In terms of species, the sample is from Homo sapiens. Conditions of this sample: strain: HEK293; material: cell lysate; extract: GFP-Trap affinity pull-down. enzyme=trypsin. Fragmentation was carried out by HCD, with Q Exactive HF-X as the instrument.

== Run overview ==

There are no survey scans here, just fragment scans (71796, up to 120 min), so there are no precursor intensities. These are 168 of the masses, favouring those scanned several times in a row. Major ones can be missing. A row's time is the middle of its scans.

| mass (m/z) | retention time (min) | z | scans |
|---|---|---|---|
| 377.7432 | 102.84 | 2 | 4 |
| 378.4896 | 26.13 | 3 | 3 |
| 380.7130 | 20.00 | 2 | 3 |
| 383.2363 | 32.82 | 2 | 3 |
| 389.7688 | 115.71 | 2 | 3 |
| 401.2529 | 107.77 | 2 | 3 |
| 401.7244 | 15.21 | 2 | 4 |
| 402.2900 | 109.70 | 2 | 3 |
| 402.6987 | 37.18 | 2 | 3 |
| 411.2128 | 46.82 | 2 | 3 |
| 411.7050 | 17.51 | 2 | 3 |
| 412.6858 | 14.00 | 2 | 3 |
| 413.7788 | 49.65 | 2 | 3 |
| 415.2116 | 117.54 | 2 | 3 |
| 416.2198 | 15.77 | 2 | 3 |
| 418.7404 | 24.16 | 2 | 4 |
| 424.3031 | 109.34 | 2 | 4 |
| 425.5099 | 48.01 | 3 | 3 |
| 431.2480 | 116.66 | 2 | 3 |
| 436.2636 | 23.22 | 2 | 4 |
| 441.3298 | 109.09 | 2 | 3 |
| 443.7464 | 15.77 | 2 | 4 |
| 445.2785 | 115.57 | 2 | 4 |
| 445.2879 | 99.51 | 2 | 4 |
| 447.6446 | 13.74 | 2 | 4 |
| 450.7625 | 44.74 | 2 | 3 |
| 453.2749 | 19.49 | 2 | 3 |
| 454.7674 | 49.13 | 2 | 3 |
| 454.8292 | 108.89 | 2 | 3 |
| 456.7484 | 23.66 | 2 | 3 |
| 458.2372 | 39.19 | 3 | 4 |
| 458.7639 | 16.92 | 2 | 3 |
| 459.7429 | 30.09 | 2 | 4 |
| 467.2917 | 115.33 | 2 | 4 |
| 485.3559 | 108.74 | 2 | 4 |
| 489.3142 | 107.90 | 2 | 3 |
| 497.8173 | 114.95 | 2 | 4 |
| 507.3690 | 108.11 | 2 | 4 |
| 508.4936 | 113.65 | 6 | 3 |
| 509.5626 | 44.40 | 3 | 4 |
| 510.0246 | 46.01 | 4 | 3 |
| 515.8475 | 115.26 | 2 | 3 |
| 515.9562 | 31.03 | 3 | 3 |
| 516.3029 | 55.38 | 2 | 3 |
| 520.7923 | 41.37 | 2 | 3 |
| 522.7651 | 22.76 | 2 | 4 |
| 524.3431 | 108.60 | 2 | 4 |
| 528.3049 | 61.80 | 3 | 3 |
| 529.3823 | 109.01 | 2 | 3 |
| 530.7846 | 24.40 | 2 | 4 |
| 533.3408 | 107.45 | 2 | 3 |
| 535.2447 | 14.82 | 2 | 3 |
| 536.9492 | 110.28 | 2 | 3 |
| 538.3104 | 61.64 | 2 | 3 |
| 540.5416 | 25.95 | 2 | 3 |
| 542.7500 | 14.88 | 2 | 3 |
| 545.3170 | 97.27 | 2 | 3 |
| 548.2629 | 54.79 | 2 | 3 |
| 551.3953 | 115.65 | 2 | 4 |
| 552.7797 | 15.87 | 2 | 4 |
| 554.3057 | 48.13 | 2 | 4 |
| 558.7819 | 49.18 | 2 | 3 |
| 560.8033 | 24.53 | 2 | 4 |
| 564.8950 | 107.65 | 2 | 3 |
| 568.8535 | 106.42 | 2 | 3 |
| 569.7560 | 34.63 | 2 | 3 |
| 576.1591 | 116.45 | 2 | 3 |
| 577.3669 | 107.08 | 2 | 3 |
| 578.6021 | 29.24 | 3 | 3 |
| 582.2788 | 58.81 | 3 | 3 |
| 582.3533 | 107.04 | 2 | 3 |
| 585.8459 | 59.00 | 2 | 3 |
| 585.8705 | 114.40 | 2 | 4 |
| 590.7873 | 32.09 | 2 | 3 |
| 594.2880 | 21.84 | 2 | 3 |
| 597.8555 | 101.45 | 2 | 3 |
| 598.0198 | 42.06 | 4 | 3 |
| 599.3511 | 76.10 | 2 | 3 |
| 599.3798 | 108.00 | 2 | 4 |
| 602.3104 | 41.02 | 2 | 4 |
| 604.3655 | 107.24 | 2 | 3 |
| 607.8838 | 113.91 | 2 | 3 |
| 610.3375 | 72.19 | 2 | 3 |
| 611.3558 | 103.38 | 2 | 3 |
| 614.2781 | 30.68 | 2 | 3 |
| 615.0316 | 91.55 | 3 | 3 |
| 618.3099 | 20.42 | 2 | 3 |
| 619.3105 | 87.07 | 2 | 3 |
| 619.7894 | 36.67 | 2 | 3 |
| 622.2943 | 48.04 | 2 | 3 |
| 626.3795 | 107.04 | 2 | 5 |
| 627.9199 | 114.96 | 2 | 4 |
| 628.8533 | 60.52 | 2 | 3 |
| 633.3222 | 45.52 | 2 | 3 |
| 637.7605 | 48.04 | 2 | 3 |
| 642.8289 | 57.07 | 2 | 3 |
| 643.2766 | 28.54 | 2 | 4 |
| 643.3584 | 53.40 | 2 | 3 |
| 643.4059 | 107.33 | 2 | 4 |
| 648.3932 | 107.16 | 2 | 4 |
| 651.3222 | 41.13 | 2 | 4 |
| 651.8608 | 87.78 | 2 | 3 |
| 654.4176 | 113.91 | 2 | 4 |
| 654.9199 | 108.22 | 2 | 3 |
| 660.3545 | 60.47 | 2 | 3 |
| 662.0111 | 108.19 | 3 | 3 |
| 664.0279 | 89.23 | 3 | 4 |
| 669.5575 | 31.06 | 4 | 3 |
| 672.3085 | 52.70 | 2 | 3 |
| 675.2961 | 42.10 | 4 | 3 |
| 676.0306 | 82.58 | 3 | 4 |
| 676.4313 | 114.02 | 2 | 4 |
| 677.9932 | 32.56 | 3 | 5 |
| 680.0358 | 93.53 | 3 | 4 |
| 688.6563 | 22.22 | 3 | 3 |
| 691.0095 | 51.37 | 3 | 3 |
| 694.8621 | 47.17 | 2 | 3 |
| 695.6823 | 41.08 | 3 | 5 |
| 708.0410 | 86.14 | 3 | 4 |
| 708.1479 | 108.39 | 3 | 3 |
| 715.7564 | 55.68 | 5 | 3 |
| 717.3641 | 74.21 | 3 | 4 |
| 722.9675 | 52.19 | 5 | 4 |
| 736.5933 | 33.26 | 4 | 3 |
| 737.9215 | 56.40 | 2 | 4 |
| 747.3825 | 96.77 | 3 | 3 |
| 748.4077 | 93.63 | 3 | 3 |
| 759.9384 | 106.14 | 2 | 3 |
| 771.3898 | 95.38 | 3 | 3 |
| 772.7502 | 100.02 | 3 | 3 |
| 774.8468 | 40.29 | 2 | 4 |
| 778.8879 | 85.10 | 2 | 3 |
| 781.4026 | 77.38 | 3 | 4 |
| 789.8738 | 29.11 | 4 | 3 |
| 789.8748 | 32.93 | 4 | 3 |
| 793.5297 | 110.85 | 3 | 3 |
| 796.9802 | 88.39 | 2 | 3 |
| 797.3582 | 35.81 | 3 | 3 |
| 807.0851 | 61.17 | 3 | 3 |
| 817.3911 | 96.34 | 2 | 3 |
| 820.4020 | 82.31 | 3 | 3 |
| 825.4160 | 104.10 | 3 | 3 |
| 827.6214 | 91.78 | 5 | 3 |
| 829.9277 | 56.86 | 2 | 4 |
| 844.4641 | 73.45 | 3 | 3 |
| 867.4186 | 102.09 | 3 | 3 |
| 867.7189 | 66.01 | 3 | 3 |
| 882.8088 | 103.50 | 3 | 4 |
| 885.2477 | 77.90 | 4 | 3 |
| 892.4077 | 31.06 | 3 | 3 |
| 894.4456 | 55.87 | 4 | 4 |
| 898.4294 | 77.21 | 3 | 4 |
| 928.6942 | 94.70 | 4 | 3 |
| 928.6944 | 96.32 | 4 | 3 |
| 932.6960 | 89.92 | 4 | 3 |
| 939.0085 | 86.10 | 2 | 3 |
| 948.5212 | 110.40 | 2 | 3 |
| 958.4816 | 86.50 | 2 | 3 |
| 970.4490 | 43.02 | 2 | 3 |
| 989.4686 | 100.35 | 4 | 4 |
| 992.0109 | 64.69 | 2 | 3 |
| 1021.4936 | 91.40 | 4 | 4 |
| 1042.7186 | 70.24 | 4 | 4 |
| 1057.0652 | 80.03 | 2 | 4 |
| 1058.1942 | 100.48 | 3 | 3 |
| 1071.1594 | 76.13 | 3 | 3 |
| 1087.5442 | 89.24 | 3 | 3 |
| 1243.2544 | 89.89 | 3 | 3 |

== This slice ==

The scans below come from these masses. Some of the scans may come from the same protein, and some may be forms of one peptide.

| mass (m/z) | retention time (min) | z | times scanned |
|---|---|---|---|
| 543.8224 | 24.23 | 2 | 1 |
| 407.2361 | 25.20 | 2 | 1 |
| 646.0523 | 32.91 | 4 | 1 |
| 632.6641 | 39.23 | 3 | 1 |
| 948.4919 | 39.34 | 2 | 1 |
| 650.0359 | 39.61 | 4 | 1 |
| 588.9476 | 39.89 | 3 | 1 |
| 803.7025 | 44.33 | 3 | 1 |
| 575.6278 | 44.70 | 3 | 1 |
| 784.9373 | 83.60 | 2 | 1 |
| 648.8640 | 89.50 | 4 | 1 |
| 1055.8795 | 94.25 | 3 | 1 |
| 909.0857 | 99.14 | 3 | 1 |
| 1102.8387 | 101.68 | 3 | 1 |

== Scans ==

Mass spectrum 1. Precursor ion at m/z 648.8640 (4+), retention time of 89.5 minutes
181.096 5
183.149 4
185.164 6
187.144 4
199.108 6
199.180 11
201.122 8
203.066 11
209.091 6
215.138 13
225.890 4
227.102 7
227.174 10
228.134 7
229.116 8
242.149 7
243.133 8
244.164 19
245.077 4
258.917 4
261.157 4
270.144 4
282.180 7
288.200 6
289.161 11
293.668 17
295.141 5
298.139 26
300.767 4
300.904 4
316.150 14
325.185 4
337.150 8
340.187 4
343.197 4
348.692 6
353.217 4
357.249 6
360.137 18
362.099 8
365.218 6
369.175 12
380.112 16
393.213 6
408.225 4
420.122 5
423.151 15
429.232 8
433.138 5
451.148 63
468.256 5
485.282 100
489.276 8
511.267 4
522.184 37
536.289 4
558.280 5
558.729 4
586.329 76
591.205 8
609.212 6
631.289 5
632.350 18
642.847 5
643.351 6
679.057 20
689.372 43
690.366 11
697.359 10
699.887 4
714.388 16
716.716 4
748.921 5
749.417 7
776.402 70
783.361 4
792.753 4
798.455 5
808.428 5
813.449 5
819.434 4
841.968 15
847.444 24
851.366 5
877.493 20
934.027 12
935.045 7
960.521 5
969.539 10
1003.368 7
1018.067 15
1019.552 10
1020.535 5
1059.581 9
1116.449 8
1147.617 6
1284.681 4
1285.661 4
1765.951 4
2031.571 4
Fragment ions:
ion	m/z
b2	203.066
y2	244.164
internal PAL	282.180
b3-H2O	298.139
b3	316.150
internal LEP	340.187
internal ALAS	343.197
internal PALA	353.217
y3	357.249
b4	429.232
b5	558.280
y11++	642.847
y11++ iso1	643.351
y19+++	679.057
b14-H2O++	714.388
y13++	748.921
y13++ iso1	749.417
y14++	798.455
y15++	841.968
y16++	877.493
y17++	934.027
y18++	969.539
y19++	1018.067
y9	1019.552
y10	1147.617
y11	1284.681
Hits:
1) DSLLEPALASVVIHKEATVFDLPK	near certain, 99%

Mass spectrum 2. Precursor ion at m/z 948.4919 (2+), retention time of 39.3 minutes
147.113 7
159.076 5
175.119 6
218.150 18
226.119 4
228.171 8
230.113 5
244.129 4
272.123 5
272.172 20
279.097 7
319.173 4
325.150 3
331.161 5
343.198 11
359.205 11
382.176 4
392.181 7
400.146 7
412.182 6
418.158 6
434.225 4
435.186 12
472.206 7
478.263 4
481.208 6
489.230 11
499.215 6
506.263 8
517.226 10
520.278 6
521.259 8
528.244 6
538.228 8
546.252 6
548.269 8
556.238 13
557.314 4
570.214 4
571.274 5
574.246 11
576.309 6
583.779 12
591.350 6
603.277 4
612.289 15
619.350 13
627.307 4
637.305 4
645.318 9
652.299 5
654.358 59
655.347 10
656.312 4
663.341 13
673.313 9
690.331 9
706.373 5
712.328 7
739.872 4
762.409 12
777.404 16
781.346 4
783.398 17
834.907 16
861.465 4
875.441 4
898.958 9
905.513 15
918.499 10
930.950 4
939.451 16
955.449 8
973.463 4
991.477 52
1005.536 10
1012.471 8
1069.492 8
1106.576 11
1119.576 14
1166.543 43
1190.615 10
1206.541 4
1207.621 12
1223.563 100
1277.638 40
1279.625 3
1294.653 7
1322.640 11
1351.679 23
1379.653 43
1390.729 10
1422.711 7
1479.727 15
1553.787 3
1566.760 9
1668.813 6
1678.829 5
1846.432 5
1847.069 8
Fragment ions:
ion	m/z
y1	147.113
y2	218.150
b2	228.171
b3	343.198
internal DYI	392.181
y4	434.225
a4	478.263
b4-NH3	489.230
b4	506.263
internal KDYI	520.278
y5	521.259
a5	591.350
b5	619.350
y6	652.299
b6	706.373
b7	777.404
y7	781.346
y15++	834.907
b16++	875.441
y16++	898.958
b8	905.513
y9-H2O	973.463
y9	991.477
y10	1119.576
y11	1190.615
y12	1277.638
y13	1390.729
y14	1553.787
y15	1668.813
b15	1678.829
Hits:
1) VKDYISAKPLEMSSEAK	near certain, 99%
Probably co-isolated: SAATSGAGSTTSGVVSGSLGSR [z=2] - b2 159.076, y1 175.119, b3 230.113, y3 319.173, b4 331.161, b7 546.252, y6 576.309, b8 603.277, y7 663.341, y8 762.409, y10 918.499, y11 1005.536, y12 1106.576, y13 1207.621, y14 1294.653, y15 1351.679, y16 1422.711

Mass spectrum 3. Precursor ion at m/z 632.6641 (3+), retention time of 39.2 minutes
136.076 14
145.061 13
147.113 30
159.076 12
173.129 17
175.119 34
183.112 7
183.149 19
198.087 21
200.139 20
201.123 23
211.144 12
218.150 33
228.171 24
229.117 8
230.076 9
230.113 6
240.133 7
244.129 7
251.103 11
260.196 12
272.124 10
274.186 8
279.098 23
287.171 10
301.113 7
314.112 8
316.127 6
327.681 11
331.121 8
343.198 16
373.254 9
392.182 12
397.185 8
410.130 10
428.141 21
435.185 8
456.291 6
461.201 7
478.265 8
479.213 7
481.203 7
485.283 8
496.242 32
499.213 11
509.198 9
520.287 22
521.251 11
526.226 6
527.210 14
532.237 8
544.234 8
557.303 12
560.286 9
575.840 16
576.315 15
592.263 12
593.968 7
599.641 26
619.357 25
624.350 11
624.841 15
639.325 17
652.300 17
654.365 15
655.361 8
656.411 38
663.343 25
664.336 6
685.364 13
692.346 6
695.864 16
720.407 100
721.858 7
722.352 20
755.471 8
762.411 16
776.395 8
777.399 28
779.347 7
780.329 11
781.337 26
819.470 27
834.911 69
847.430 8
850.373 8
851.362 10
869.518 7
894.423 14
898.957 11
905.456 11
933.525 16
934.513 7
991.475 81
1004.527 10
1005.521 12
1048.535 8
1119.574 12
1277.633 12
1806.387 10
Same neutral mass as scan 2, at another charge and at about the same time. The peaks in common include scan 2's y5, y6, y7, y9, y10, y12, y15++ and y16++.
Fragment ions:
ion	m/z
imm. Y	136.076
y1	147.113
y2-H2O	200.139
y2-NH3	201.123
b2-NH3	211.144
y2	218.150
b2	228.171
internal SAK	287.171
b3	343.198
internal DYI	392.182
internal DYIS	479.213
y9++	496.242
y5	521.251
y10++	560.286
y16+++	599.641
y12++	639.325
y6	652.300
y13++	695.864
y7	781.337
y15++	834.911
y8	894.423
y16++	898.957
y9	991.475
y10	1119.574
y12	1277.633
Hits:
1) VKDYISAKPLEMSSEAK	near certain, 99%

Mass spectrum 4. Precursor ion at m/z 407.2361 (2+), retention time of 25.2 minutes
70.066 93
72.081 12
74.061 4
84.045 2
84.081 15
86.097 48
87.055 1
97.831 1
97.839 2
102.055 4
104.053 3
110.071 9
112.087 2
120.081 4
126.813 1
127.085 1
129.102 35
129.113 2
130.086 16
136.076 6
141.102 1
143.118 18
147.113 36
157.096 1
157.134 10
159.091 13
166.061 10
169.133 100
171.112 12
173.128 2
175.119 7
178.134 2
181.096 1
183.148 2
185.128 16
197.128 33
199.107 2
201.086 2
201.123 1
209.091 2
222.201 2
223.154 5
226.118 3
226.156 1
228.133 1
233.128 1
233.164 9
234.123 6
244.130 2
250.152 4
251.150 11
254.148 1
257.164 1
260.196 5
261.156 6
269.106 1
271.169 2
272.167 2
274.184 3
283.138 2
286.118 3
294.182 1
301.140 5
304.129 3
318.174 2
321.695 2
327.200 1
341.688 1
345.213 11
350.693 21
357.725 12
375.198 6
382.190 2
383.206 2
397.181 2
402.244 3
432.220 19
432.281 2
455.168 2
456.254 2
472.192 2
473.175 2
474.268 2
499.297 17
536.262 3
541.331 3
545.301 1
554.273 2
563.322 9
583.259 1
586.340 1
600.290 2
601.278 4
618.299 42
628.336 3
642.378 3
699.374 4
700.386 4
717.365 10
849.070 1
Fragment ions:
ion	m/z
imm. T	74.061
imm. K-NH3	84.081
imm. L/I	86.097
imm. M	104.053
imm. H	110.071
y1-H2O	129.102
y1-NH3	130.086
y1	147.113
a2	223.154
b2	251.150
y2	260.196
y6-H2O++	341.688
y6++	350.693
b3	382.190
y4	432.281
b5-H2O	536.262
b5	554.273
y5	563.322
y6	700.386
Hits:
1) LHMATLK	near certain, 99%
Probably co-isolated: PVWGGGNK [z=2] - b2 197.128, y2 261.156, y3 318.174, y4 375.198, b3 383.206, y5 432.220, y6 618.299, y7 717.365

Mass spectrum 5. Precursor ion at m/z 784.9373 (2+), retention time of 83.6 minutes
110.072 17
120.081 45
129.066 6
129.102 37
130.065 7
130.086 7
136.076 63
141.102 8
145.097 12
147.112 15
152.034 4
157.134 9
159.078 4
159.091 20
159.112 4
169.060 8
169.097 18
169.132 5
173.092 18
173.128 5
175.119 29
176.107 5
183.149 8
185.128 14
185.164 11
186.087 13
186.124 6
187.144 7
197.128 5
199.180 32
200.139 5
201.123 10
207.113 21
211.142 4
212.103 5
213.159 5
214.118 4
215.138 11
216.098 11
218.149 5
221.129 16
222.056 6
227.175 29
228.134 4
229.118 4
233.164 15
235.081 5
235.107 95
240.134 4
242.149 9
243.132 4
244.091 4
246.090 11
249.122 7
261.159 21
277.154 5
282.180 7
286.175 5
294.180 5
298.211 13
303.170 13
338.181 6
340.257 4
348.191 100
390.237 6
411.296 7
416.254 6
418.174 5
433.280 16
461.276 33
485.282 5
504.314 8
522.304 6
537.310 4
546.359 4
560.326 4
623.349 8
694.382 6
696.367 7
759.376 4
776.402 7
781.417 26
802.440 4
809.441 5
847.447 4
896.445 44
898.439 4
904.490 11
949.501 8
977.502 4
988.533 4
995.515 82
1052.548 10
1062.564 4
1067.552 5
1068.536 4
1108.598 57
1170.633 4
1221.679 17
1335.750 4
Fragment ions:
ion	m/z
imm. Y	136.076
internal AT-CO	145.097
internal AL-CO	157.134
internal SA	159.078
internal AT	173.092
y1	175.119
internal AL	185.128
internal IV-CO	185.164
internal LL-CO	199.180
a2	207.113
internal IV	213.159
internal LL	227.175
b2	235.107
internal LY	277.154
internal TAL	286.175
internal ALL	298.211
y2	338.181
internal LLI	340.257
b3	348.191
internal ALLI	411.296
a4	433.280
b4	461.276
y4	522.304
y5	623.349
y6	694.382
y7	781.417
y8	896.445
y9-H2O	977.502
y9	995.515
y10	1108.598
y11	1221.679
Hits:
1) YALLIVDSATALYR	near certain, 99%

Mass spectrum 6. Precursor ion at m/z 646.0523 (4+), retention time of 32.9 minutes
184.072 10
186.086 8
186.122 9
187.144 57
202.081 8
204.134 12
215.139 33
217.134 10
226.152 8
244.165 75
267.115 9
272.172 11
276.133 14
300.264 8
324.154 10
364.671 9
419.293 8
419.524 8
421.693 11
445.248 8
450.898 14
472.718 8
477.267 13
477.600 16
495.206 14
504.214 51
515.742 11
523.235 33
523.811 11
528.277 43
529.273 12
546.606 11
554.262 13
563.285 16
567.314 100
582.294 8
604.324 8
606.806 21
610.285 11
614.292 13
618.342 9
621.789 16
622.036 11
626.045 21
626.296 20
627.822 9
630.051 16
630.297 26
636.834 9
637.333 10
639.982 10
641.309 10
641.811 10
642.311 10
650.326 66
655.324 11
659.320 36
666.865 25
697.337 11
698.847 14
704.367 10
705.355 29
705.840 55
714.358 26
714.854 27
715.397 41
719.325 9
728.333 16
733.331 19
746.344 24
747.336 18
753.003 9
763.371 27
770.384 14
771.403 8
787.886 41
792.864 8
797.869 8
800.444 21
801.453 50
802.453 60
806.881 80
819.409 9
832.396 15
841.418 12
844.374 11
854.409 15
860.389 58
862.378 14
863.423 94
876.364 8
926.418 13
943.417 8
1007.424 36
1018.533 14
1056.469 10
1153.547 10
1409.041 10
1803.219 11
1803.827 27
Fragment ions:
ion	m/z
y2-H2O	226.152
y2	244.165
internal PPE	324.154
b6-H2O++	364.671
b7-H2O++	421.693
b8-H2O++	495.206
b8++	504.214
b4	528.277
y10++	563.285
y5	567.314
y11++	606.806
prec-CH4SO++++	630.051
prec-CH4SO++++ iso1	630.297
b5-H2O	641.309
y12-NH3++	641.811
y12-NH3++ iso1	642.311
y12++	650.326
b5	659.320
y6	704.367
y13-H2O++	705.355
y13-NH3++	705.840
y13++	714.358
y13++ iso1	714.854
y19+++	728.333
b6	746.344
y14++	787.886
b14-H2O++	797.869
a7	832.396
y7	841.418
b7	860.389
b15-NH3++	862.378
b8	1007.424
b18++	1056.469
Hits:
1) RLEEMSNM(+15.99)FQSSGVQHHPPEPK	near certain, 99%

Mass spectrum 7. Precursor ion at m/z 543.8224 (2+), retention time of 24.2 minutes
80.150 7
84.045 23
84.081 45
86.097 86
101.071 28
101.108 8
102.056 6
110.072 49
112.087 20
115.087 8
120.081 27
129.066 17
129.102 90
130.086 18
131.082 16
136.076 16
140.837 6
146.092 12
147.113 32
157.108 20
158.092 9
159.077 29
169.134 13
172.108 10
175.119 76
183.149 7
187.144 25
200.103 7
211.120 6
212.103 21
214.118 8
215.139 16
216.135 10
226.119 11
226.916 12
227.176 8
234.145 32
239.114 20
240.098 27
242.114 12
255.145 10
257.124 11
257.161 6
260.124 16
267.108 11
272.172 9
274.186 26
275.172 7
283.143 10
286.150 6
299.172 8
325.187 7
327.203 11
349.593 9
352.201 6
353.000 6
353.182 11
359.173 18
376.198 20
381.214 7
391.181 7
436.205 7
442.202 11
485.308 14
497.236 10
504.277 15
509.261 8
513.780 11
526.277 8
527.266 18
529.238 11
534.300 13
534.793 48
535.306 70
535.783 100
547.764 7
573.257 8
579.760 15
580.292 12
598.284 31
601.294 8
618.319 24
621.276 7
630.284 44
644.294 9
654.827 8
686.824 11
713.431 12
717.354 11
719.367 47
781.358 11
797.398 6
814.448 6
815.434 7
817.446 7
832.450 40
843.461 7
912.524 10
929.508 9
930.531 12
Fragment ions:
ion	m/z
imm. Q-NH3	84.045
imm. L/I	86.097
imm. Q	101.071
imm. R-NH3	112.087
y1-H2O	157.108
y1-NH3	158.092
y1	175.119
y2-NH3	286.150
b6-NH3++	299.172
prec-NH3++	535.306
b7	713.431
y8	817.446
b9	912.524
y9	930.531
Hits:
1) RISAVSVAQR	toss-up, 60%
Probably co-isolated: QQLTNTEVR [z=2] - b2 257.124, y2 274.186, y4 504.277, y5 618.319, y6 719.367, y7 832.450

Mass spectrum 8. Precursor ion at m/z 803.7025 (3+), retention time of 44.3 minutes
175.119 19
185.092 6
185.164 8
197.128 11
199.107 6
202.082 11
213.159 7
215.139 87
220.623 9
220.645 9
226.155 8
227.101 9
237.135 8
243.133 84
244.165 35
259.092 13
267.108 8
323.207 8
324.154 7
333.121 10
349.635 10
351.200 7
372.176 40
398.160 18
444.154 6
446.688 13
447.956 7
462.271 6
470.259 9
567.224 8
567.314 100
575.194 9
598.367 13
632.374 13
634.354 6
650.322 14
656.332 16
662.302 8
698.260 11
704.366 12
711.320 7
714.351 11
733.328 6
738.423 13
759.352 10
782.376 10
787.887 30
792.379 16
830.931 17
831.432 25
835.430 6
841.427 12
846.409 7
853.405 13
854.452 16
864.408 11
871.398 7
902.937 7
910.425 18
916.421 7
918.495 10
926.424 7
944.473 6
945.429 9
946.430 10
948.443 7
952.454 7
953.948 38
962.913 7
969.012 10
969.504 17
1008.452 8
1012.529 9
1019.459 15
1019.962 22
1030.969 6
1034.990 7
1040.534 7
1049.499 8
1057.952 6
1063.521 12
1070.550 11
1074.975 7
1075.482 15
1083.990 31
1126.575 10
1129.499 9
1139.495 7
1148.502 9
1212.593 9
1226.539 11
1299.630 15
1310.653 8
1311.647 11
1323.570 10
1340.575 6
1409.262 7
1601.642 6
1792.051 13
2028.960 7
Against scan 6, this peptide measures about 172.09 Da lighter. The peaks in common include that scan's y2, y5, y6, y7, y12++, y13++ and y14++.
Fragment ions:
ion	m/z
internal PE-CO	199.107
internal SN	202.082
a2	215.139
y2-H2O	226.155
internal PE	227.101
b2	243.133
y2	244.165
internal EE	259.092
internal PPE	324.154
internal MSN	333.121
b3	372.176
y4	470.259
y5	567.314
y12++	650.322
y6	704.366
y13++	714.351
y14++	787.887
y7	841.427
y15++	853.405
y16++	910.425
y17-NH3++	945.429
y8-NH3	952.454
y17++	953.948
y18++	1019.459
y18++ iso1	1019.962
y19-NH3++	1075.482
y19++	1083.990
y20-H2O++	1139.495
y20++	1148.502
y11	1212.593
y12	1299.630
Hits:
1) LEEMSNMFQSSGVQHHPPEPK	near certain, 99%

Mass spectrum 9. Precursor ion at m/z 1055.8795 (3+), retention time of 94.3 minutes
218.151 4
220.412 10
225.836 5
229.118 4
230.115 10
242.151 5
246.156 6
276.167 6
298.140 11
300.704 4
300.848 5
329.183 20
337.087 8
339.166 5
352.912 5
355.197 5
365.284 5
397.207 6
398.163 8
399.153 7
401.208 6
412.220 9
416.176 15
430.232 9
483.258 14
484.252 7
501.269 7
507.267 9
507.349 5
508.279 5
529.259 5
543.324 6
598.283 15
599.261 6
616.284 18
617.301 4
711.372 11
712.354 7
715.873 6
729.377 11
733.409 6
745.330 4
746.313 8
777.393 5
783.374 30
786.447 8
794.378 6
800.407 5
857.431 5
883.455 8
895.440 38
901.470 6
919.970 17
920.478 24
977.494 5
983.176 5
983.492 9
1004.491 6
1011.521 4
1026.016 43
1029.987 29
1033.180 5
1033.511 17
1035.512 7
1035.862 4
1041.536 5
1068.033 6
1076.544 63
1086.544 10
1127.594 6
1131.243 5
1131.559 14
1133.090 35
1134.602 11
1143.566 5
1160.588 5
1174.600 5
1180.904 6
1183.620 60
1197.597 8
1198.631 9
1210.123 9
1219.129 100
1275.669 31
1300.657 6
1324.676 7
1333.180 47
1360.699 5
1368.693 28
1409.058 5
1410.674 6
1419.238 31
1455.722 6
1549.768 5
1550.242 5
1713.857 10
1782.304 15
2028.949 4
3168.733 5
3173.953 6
Fragment ions:
ion	m/z
internal DI	229.118
internal QT	230.115
internal LQ	242.151
b3	329.183
b4-H2O	412.220
internal QTAD	416.176
b4	430.232
b5-H2O	483.258
b5	501.269
y4	507.267
b6-H2O	598.283
b6-NH3	599.261
b6	616.284
b7-H2O	711.372
b7-NH3	712.354
b7	729.377
y6	783.374
b8	800.407
b9-H2O	883.455
b9	901.470
y15++	919.970
y15++ iso1	920.478
y16++	977.494
y17++	1026.016
y18-NH3++	1068.033
y18++	1076.544
y19++	1133.090
b21++	1134.602
y20-H2O++	1174.600
y20++	1183.620
y21-H2O++	1210.123
y21++	1219.129
y22++	1275.669
y23-NH3++	1324.676
y23++	1333.180
y24++	1368.693
y25++	1419.238
b14	1455.722
Hits:
1) SLQTADIATITPDQVRPIAYIDFENAFR	near certain, 99%

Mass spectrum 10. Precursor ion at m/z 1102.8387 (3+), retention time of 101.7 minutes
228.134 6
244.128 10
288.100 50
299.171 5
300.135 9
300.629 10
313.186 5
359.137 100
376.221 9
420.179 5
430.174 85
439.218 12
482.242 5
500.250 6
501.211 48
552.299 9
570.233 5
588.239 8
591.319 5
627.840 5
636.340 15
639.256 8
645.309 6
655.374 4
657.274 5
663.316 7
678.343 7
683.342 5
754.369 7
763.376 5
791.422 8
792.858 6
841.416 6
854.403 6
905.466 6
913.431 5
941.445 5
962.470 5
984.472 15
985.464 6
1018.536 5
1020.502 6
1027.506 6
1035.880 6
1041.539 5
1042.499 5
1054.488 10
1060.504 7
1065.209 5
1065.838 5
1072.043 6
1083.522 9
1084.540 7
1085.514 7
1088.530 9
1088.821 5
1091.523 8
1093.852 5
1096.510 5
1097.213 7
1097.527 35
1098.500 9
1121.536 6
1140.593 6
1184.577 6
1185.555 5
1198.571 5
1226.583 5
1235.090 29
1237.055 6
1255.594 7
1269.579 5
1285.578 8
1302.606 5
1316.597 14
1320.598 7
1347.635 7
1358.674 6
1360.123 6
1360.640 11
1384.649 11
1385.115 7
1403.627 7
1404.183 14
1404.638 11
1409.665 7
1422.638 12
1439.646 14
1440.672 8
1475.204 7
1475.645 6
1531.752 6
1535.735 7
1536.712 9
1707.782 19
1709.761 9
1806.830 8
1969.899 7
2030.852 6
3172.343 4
Fragment ions:
ion	m/z
b2	288.100
internal PMA	300.135
b3	359.137
internal LYV	376.221
b4	430.174
y3	439.218
internal PMASL	500.250
b5	501.211
y4	552.299
b6-H2O	570.233
b6	588.239
b7-H2O	657.274
internal PMASLY	663.316
y5	683.342
y6	754.369
y15++	854.403
y8	984.472
y17++	985.464
y9	1083.522
y19++	1085.514
y10	1198.571
y22-NH3++	1226.583
y22++	1235.090
y11	1285.578
y23++	1316.597
y24++	1360.123
y25++	1403.627
y12-H2O	1404.638
y12	1422.638
y13	1535.735
y15	1707.782
y16	1806.830
y17	1969.899
Hits:
1) (+42.01)-MNAAASSYPMASLYVGDLHSDVTEAMLYEK	near certain, 99%

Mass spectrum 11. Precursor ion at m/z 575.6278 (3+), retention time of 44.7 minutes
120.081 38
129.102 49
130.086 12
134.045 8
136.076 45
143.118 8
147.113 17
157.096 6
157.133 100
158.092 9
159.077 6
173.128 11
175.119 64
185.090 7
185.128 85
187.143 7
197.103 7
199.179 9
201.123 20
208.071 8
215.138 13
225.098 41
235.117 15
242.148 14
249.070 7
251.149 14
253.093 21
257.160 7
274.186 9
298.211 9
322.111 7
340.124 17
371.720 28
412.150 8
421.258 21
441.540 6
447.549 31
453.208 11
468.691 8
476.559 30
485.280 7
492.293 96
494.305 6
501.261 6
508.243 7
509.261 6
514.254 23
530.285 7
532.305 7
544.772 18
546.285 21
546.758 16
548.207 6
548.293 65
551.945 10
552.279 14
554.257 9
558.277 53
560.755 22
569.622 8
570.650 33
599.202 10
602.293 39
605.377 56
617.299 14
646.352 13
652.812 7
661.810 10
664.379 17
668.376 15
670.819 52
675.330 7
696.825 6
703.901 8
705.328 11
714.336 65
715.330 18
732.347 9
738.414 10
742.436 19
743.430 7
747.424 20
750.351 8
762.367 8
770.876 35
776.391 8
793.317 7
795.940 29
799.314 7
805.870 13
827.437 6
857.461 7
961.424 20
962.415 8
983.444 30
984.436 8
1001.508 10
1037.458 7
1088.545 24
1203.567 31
Fragment ions:
ion	m/z
imm. F	120.081
a2	157.133
y1-NH3	158.092
internal LS-CO	173.128
y1	175.119
b2	185.128
internal SH-CO	197.103
internal LS	201.123
internal SH	225.098
internal HL	251.149
internal HD	253.093
y2-NH3	257.160
y2	274.186
b3	298.211
internal SHD-H2O	322.111
internal SHD	340.124
y6++	371.720
y3	421.258
internal LSHD	453.208
y13+++	476.559
y4	492.293
y9++	501.261
y14+++	514.254
y10++	544.772
y15+++	551.945
y15+++ iso1	552.279
b11++	560.755
prec-H2O+++	569.622
y11++	602.293
y5	605.377
b12++	617.299
b13++	652.812
y12-H2O++	661.810
y12++	670.819
y13-H2O++	705.328
y13++	714.336
y6	742.436
y14-NH3++	762.367
y14++	770.876
y7	857.461
b10	983.444
y9	1001.508
y10	1088.545
y11	1203.567
Hits:
1) ALLSHDSGSDHLAFVR	near certain, 99%

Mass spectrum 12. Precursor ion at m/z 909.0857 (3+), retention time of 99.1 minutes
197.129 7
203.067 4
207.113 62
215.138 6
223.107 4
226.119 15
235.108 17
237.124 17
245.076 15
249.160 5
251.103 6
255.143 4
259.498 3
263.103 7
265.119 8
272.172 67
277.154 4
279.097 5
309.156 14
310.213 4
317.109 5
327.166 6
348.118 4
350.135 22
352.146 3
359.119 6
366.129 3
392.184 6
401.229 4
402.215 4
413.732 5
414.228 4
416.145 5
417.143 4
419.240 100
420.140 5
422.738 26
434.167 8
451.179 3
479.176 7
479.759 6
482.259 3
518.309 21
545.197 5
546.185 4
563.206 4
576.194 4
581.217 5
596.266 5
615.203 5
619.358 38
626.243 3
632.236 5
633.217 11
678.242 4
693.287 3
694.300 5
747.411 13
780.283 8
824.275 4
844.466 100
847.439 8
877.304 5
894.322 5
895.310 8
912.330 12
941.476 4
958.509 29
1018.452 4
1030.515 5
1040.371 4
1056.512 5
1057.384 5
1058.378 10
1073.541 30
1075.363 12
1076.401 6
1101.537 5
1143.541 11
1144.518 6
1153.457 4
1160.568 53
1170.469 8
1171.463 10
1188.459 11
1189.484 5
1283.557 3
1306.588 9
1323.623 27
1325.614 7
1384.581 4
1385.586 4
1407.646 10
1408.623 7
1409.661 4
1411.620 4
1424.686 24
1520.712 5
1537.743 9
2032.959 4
Fragment ions:
ion	m/z
internal LT-H2O	197.129
internal SD	203.067
a2	207.113
internal LT	215.138
internal YS-CO	223.107
internal PQ	226.119
b2	235.108
internal TY-CO	237.124
internal DE	245.076
internal YL-CO	249.160
internal YS	251.103
y2-NH3	255.143
internal FD	263.103
internal TY	265.119
y2	272.172
internal YL	277.154
internal DY	279.097
internal PQT-H2O	309.156
internal SDN	317.109
internal PQT	327.166
internal YSD-H2O	348.118
b3	350.135
internal DEN	359.119
internal YSD	366.129
internal DYL	392.184
y3-H2O	401.229
y3-NH3	402.215
y7-H2O++	413.732
y7-NH3++	414.228
y3	419.240
y7++	422.738
internal NGFD	434.167
a4	451.179
b4	479.176
y8++	479.759
y4	518.309
b5-NH3	576.194
y5	619.358
b6-H2O	632.236
b6-NH3	633.217
y6	747.411
b7-NH3	780.283
y7	844.466
b8-H2O	894.322
b8-NH3	895.310
b8	912.330
y8-NH3	941.476
y8	958.509
y9-NH3	1056.512
b9-H2O	1057.384
b9-NH3	1058.378
y9	1073.541
y10-NH3	1143.541
y10	1160.568
b10-H2O	1170.469
b10-NH3	1171.463
b11-H2O	1283.557
y11	1323.623
b12-NH3	1385.586
y12-NH3	1407.646
y12	1424.686
Hits:
1) SFDENGFDYLLTYSDNPQTVFPR	near certain, 99%

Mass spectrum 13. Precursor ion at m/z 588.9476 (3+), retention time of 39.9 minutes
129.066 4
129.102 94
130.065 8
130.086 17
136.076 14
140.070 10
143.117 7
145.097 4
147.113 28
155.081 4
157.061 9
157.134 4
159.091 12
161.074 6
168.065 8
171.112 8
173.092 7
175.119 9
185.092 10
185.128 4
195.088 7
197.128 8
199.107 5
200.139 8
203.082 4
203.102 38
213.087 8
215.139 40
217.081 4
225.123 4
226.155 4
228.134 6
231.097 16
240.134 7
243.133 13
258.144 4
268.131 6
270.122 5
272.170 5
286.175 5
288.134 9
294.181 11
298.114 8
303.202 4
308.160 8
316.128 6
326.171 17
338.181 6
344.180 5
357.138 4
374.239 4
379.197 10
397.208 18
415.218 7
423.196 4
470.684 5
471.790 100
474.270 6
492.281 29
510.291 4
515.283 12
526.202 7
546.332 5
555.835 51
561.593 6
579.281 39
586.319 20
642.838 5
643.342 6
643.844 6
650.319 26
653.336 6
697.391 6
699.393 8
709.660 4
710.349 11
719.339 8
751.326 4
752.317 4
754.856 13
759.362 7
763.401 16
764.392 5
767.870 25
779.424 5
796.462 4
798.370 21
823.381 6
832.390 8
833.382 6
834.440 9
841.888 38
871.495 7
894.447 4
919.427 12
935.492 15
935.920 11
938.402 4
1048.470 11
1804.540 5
Fragment ions:
ion	m/z
y1-H2O	129.102
y1-NH3	130.086
y1	147.113
a2	203.102
b2-H2O	213.087
b2	231.097
y2	294.181
y4-H2O	474.270
y4	492.281
y12++	653.336
y13++	710.349
y14-NH3++	759.362
y14++	767.870
y7	779.424
y15-H2O++	823.381
y15++	832.390
y8	894.447
Hits:
1) TEDNGPKEDSSLPTFK	near certain, 99%
Probably co-isolated: EITALAPSTM(+15.99)K [z=2] - b2 243.133, b3 344.180, b4 415.218, y5 579.281, y6 650.319, y7 763.401, y8 834.440

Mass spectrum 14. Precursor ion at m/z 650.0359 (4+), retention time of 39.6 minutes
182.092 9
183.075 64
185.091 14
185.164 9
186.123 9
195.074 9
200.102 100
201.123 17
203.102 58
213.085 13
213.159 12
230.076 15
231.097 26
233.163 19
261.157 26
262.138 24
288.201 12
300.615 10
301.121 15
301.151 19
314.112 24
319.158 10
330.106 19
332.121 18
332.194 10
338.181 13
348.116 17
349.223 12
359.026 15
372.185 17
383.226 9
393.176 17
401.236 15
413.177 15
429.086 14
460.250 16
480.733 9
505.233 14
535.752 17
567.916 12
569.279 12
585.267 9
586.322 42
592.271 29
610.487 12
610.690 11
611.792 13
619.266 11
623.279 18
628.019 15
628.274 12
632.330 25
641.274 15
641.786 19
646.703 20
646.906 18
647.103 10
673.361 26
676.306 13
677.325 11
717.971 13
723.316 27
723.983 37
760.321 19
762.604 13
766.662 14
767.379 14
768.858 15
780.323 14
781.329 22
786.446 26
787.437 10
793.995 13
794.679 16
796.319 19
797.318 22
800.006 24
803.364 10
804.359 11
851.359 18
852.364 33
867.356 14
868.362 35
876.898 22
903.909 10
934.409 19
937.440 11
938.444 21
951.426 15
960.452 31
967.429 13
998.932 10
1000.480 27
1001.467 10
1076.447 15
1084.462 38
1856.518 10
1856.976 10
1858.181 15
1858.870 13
Fragment ions:
ion	m/z
b2-H2O	182.092
b2-NH3	183.075
b2	200.102
y2	262.138
b3	301.151
y3	393.176
y9++	611.792
y5	623.279
y10++	676.306
y18+++	723.316
y12++	768.858
y20+++	800.006
y14++	876.898
y15++	934.409
y16++	998.932
y18++	1084.462
Hits:
1) AQTEGNEDSEGKEQRWEMVMDK	near certain, 99%

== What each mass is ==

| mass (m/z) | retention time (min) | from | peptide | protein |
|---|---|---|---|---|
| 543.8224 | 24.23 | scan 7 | RISAVSVAQR (uncertain) | DHX30, if the peptide is right |
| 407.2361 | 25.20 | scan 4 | LHMATLK | STARD7 |
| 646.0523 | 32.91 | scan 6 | RLEEMSNM(+15.99)FQSSGVQHHPPEPK | STARD7 |
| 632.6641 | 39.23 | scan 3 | VKDYISAKPLEMSSEAK | STARD7 |
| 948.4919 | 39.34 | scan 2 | VKDYISAKPLEMSSEAK | STARD7 |
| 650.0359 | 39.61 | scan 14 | AQTEGNEDSEGKEQRWEMVMDK | STARD7 |
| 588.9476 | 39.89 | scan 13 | TEDNGPKEDSSLPTFK | FIGNL1 |
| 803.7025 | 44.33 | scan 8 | LEEMSNMFQSSGVQHHPPEPK | STARD7 |
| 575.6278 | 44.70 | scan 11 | ALLSHDSGSDHLAFVR | DHX30 |
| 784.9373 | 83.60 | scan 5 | YALLIVDSATALYR | RAD51 |
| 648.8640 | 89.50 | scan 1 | DSLLEPALASVVIHKEATVFDLPK | FIGNL1 |
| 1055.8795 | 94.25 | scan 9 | SLQTADIATITPDQVRPIAYIDFENAFR | FIGNL1 |
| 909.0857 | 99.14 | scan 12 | SFDENGFDYLLTYSDNPQTVFPR | STARD7 |
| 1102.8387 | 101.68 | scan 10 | (+42.01)-MNAAASSYPMASLYVGDLHSDVTEAMLYEK | PABPC4 |

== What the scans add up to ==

- Scans 1, 9 and 13: 3 peptides of Fidgetin-like protein 1 (FIGNL1, Q6PIW4). These scans cover residues 127-150, 281-296 and 622-649 of its 674 residues.
- Scans 2, 3, 4, 6, 8, 12 and 14: 6 peptides of StAR-related lipid transfer protein 7, mitochondrial (STARD7, Q9NQZ5). These scans cover residues 104-147, 278-300, 318-324 and 332-348 of its 370 residues.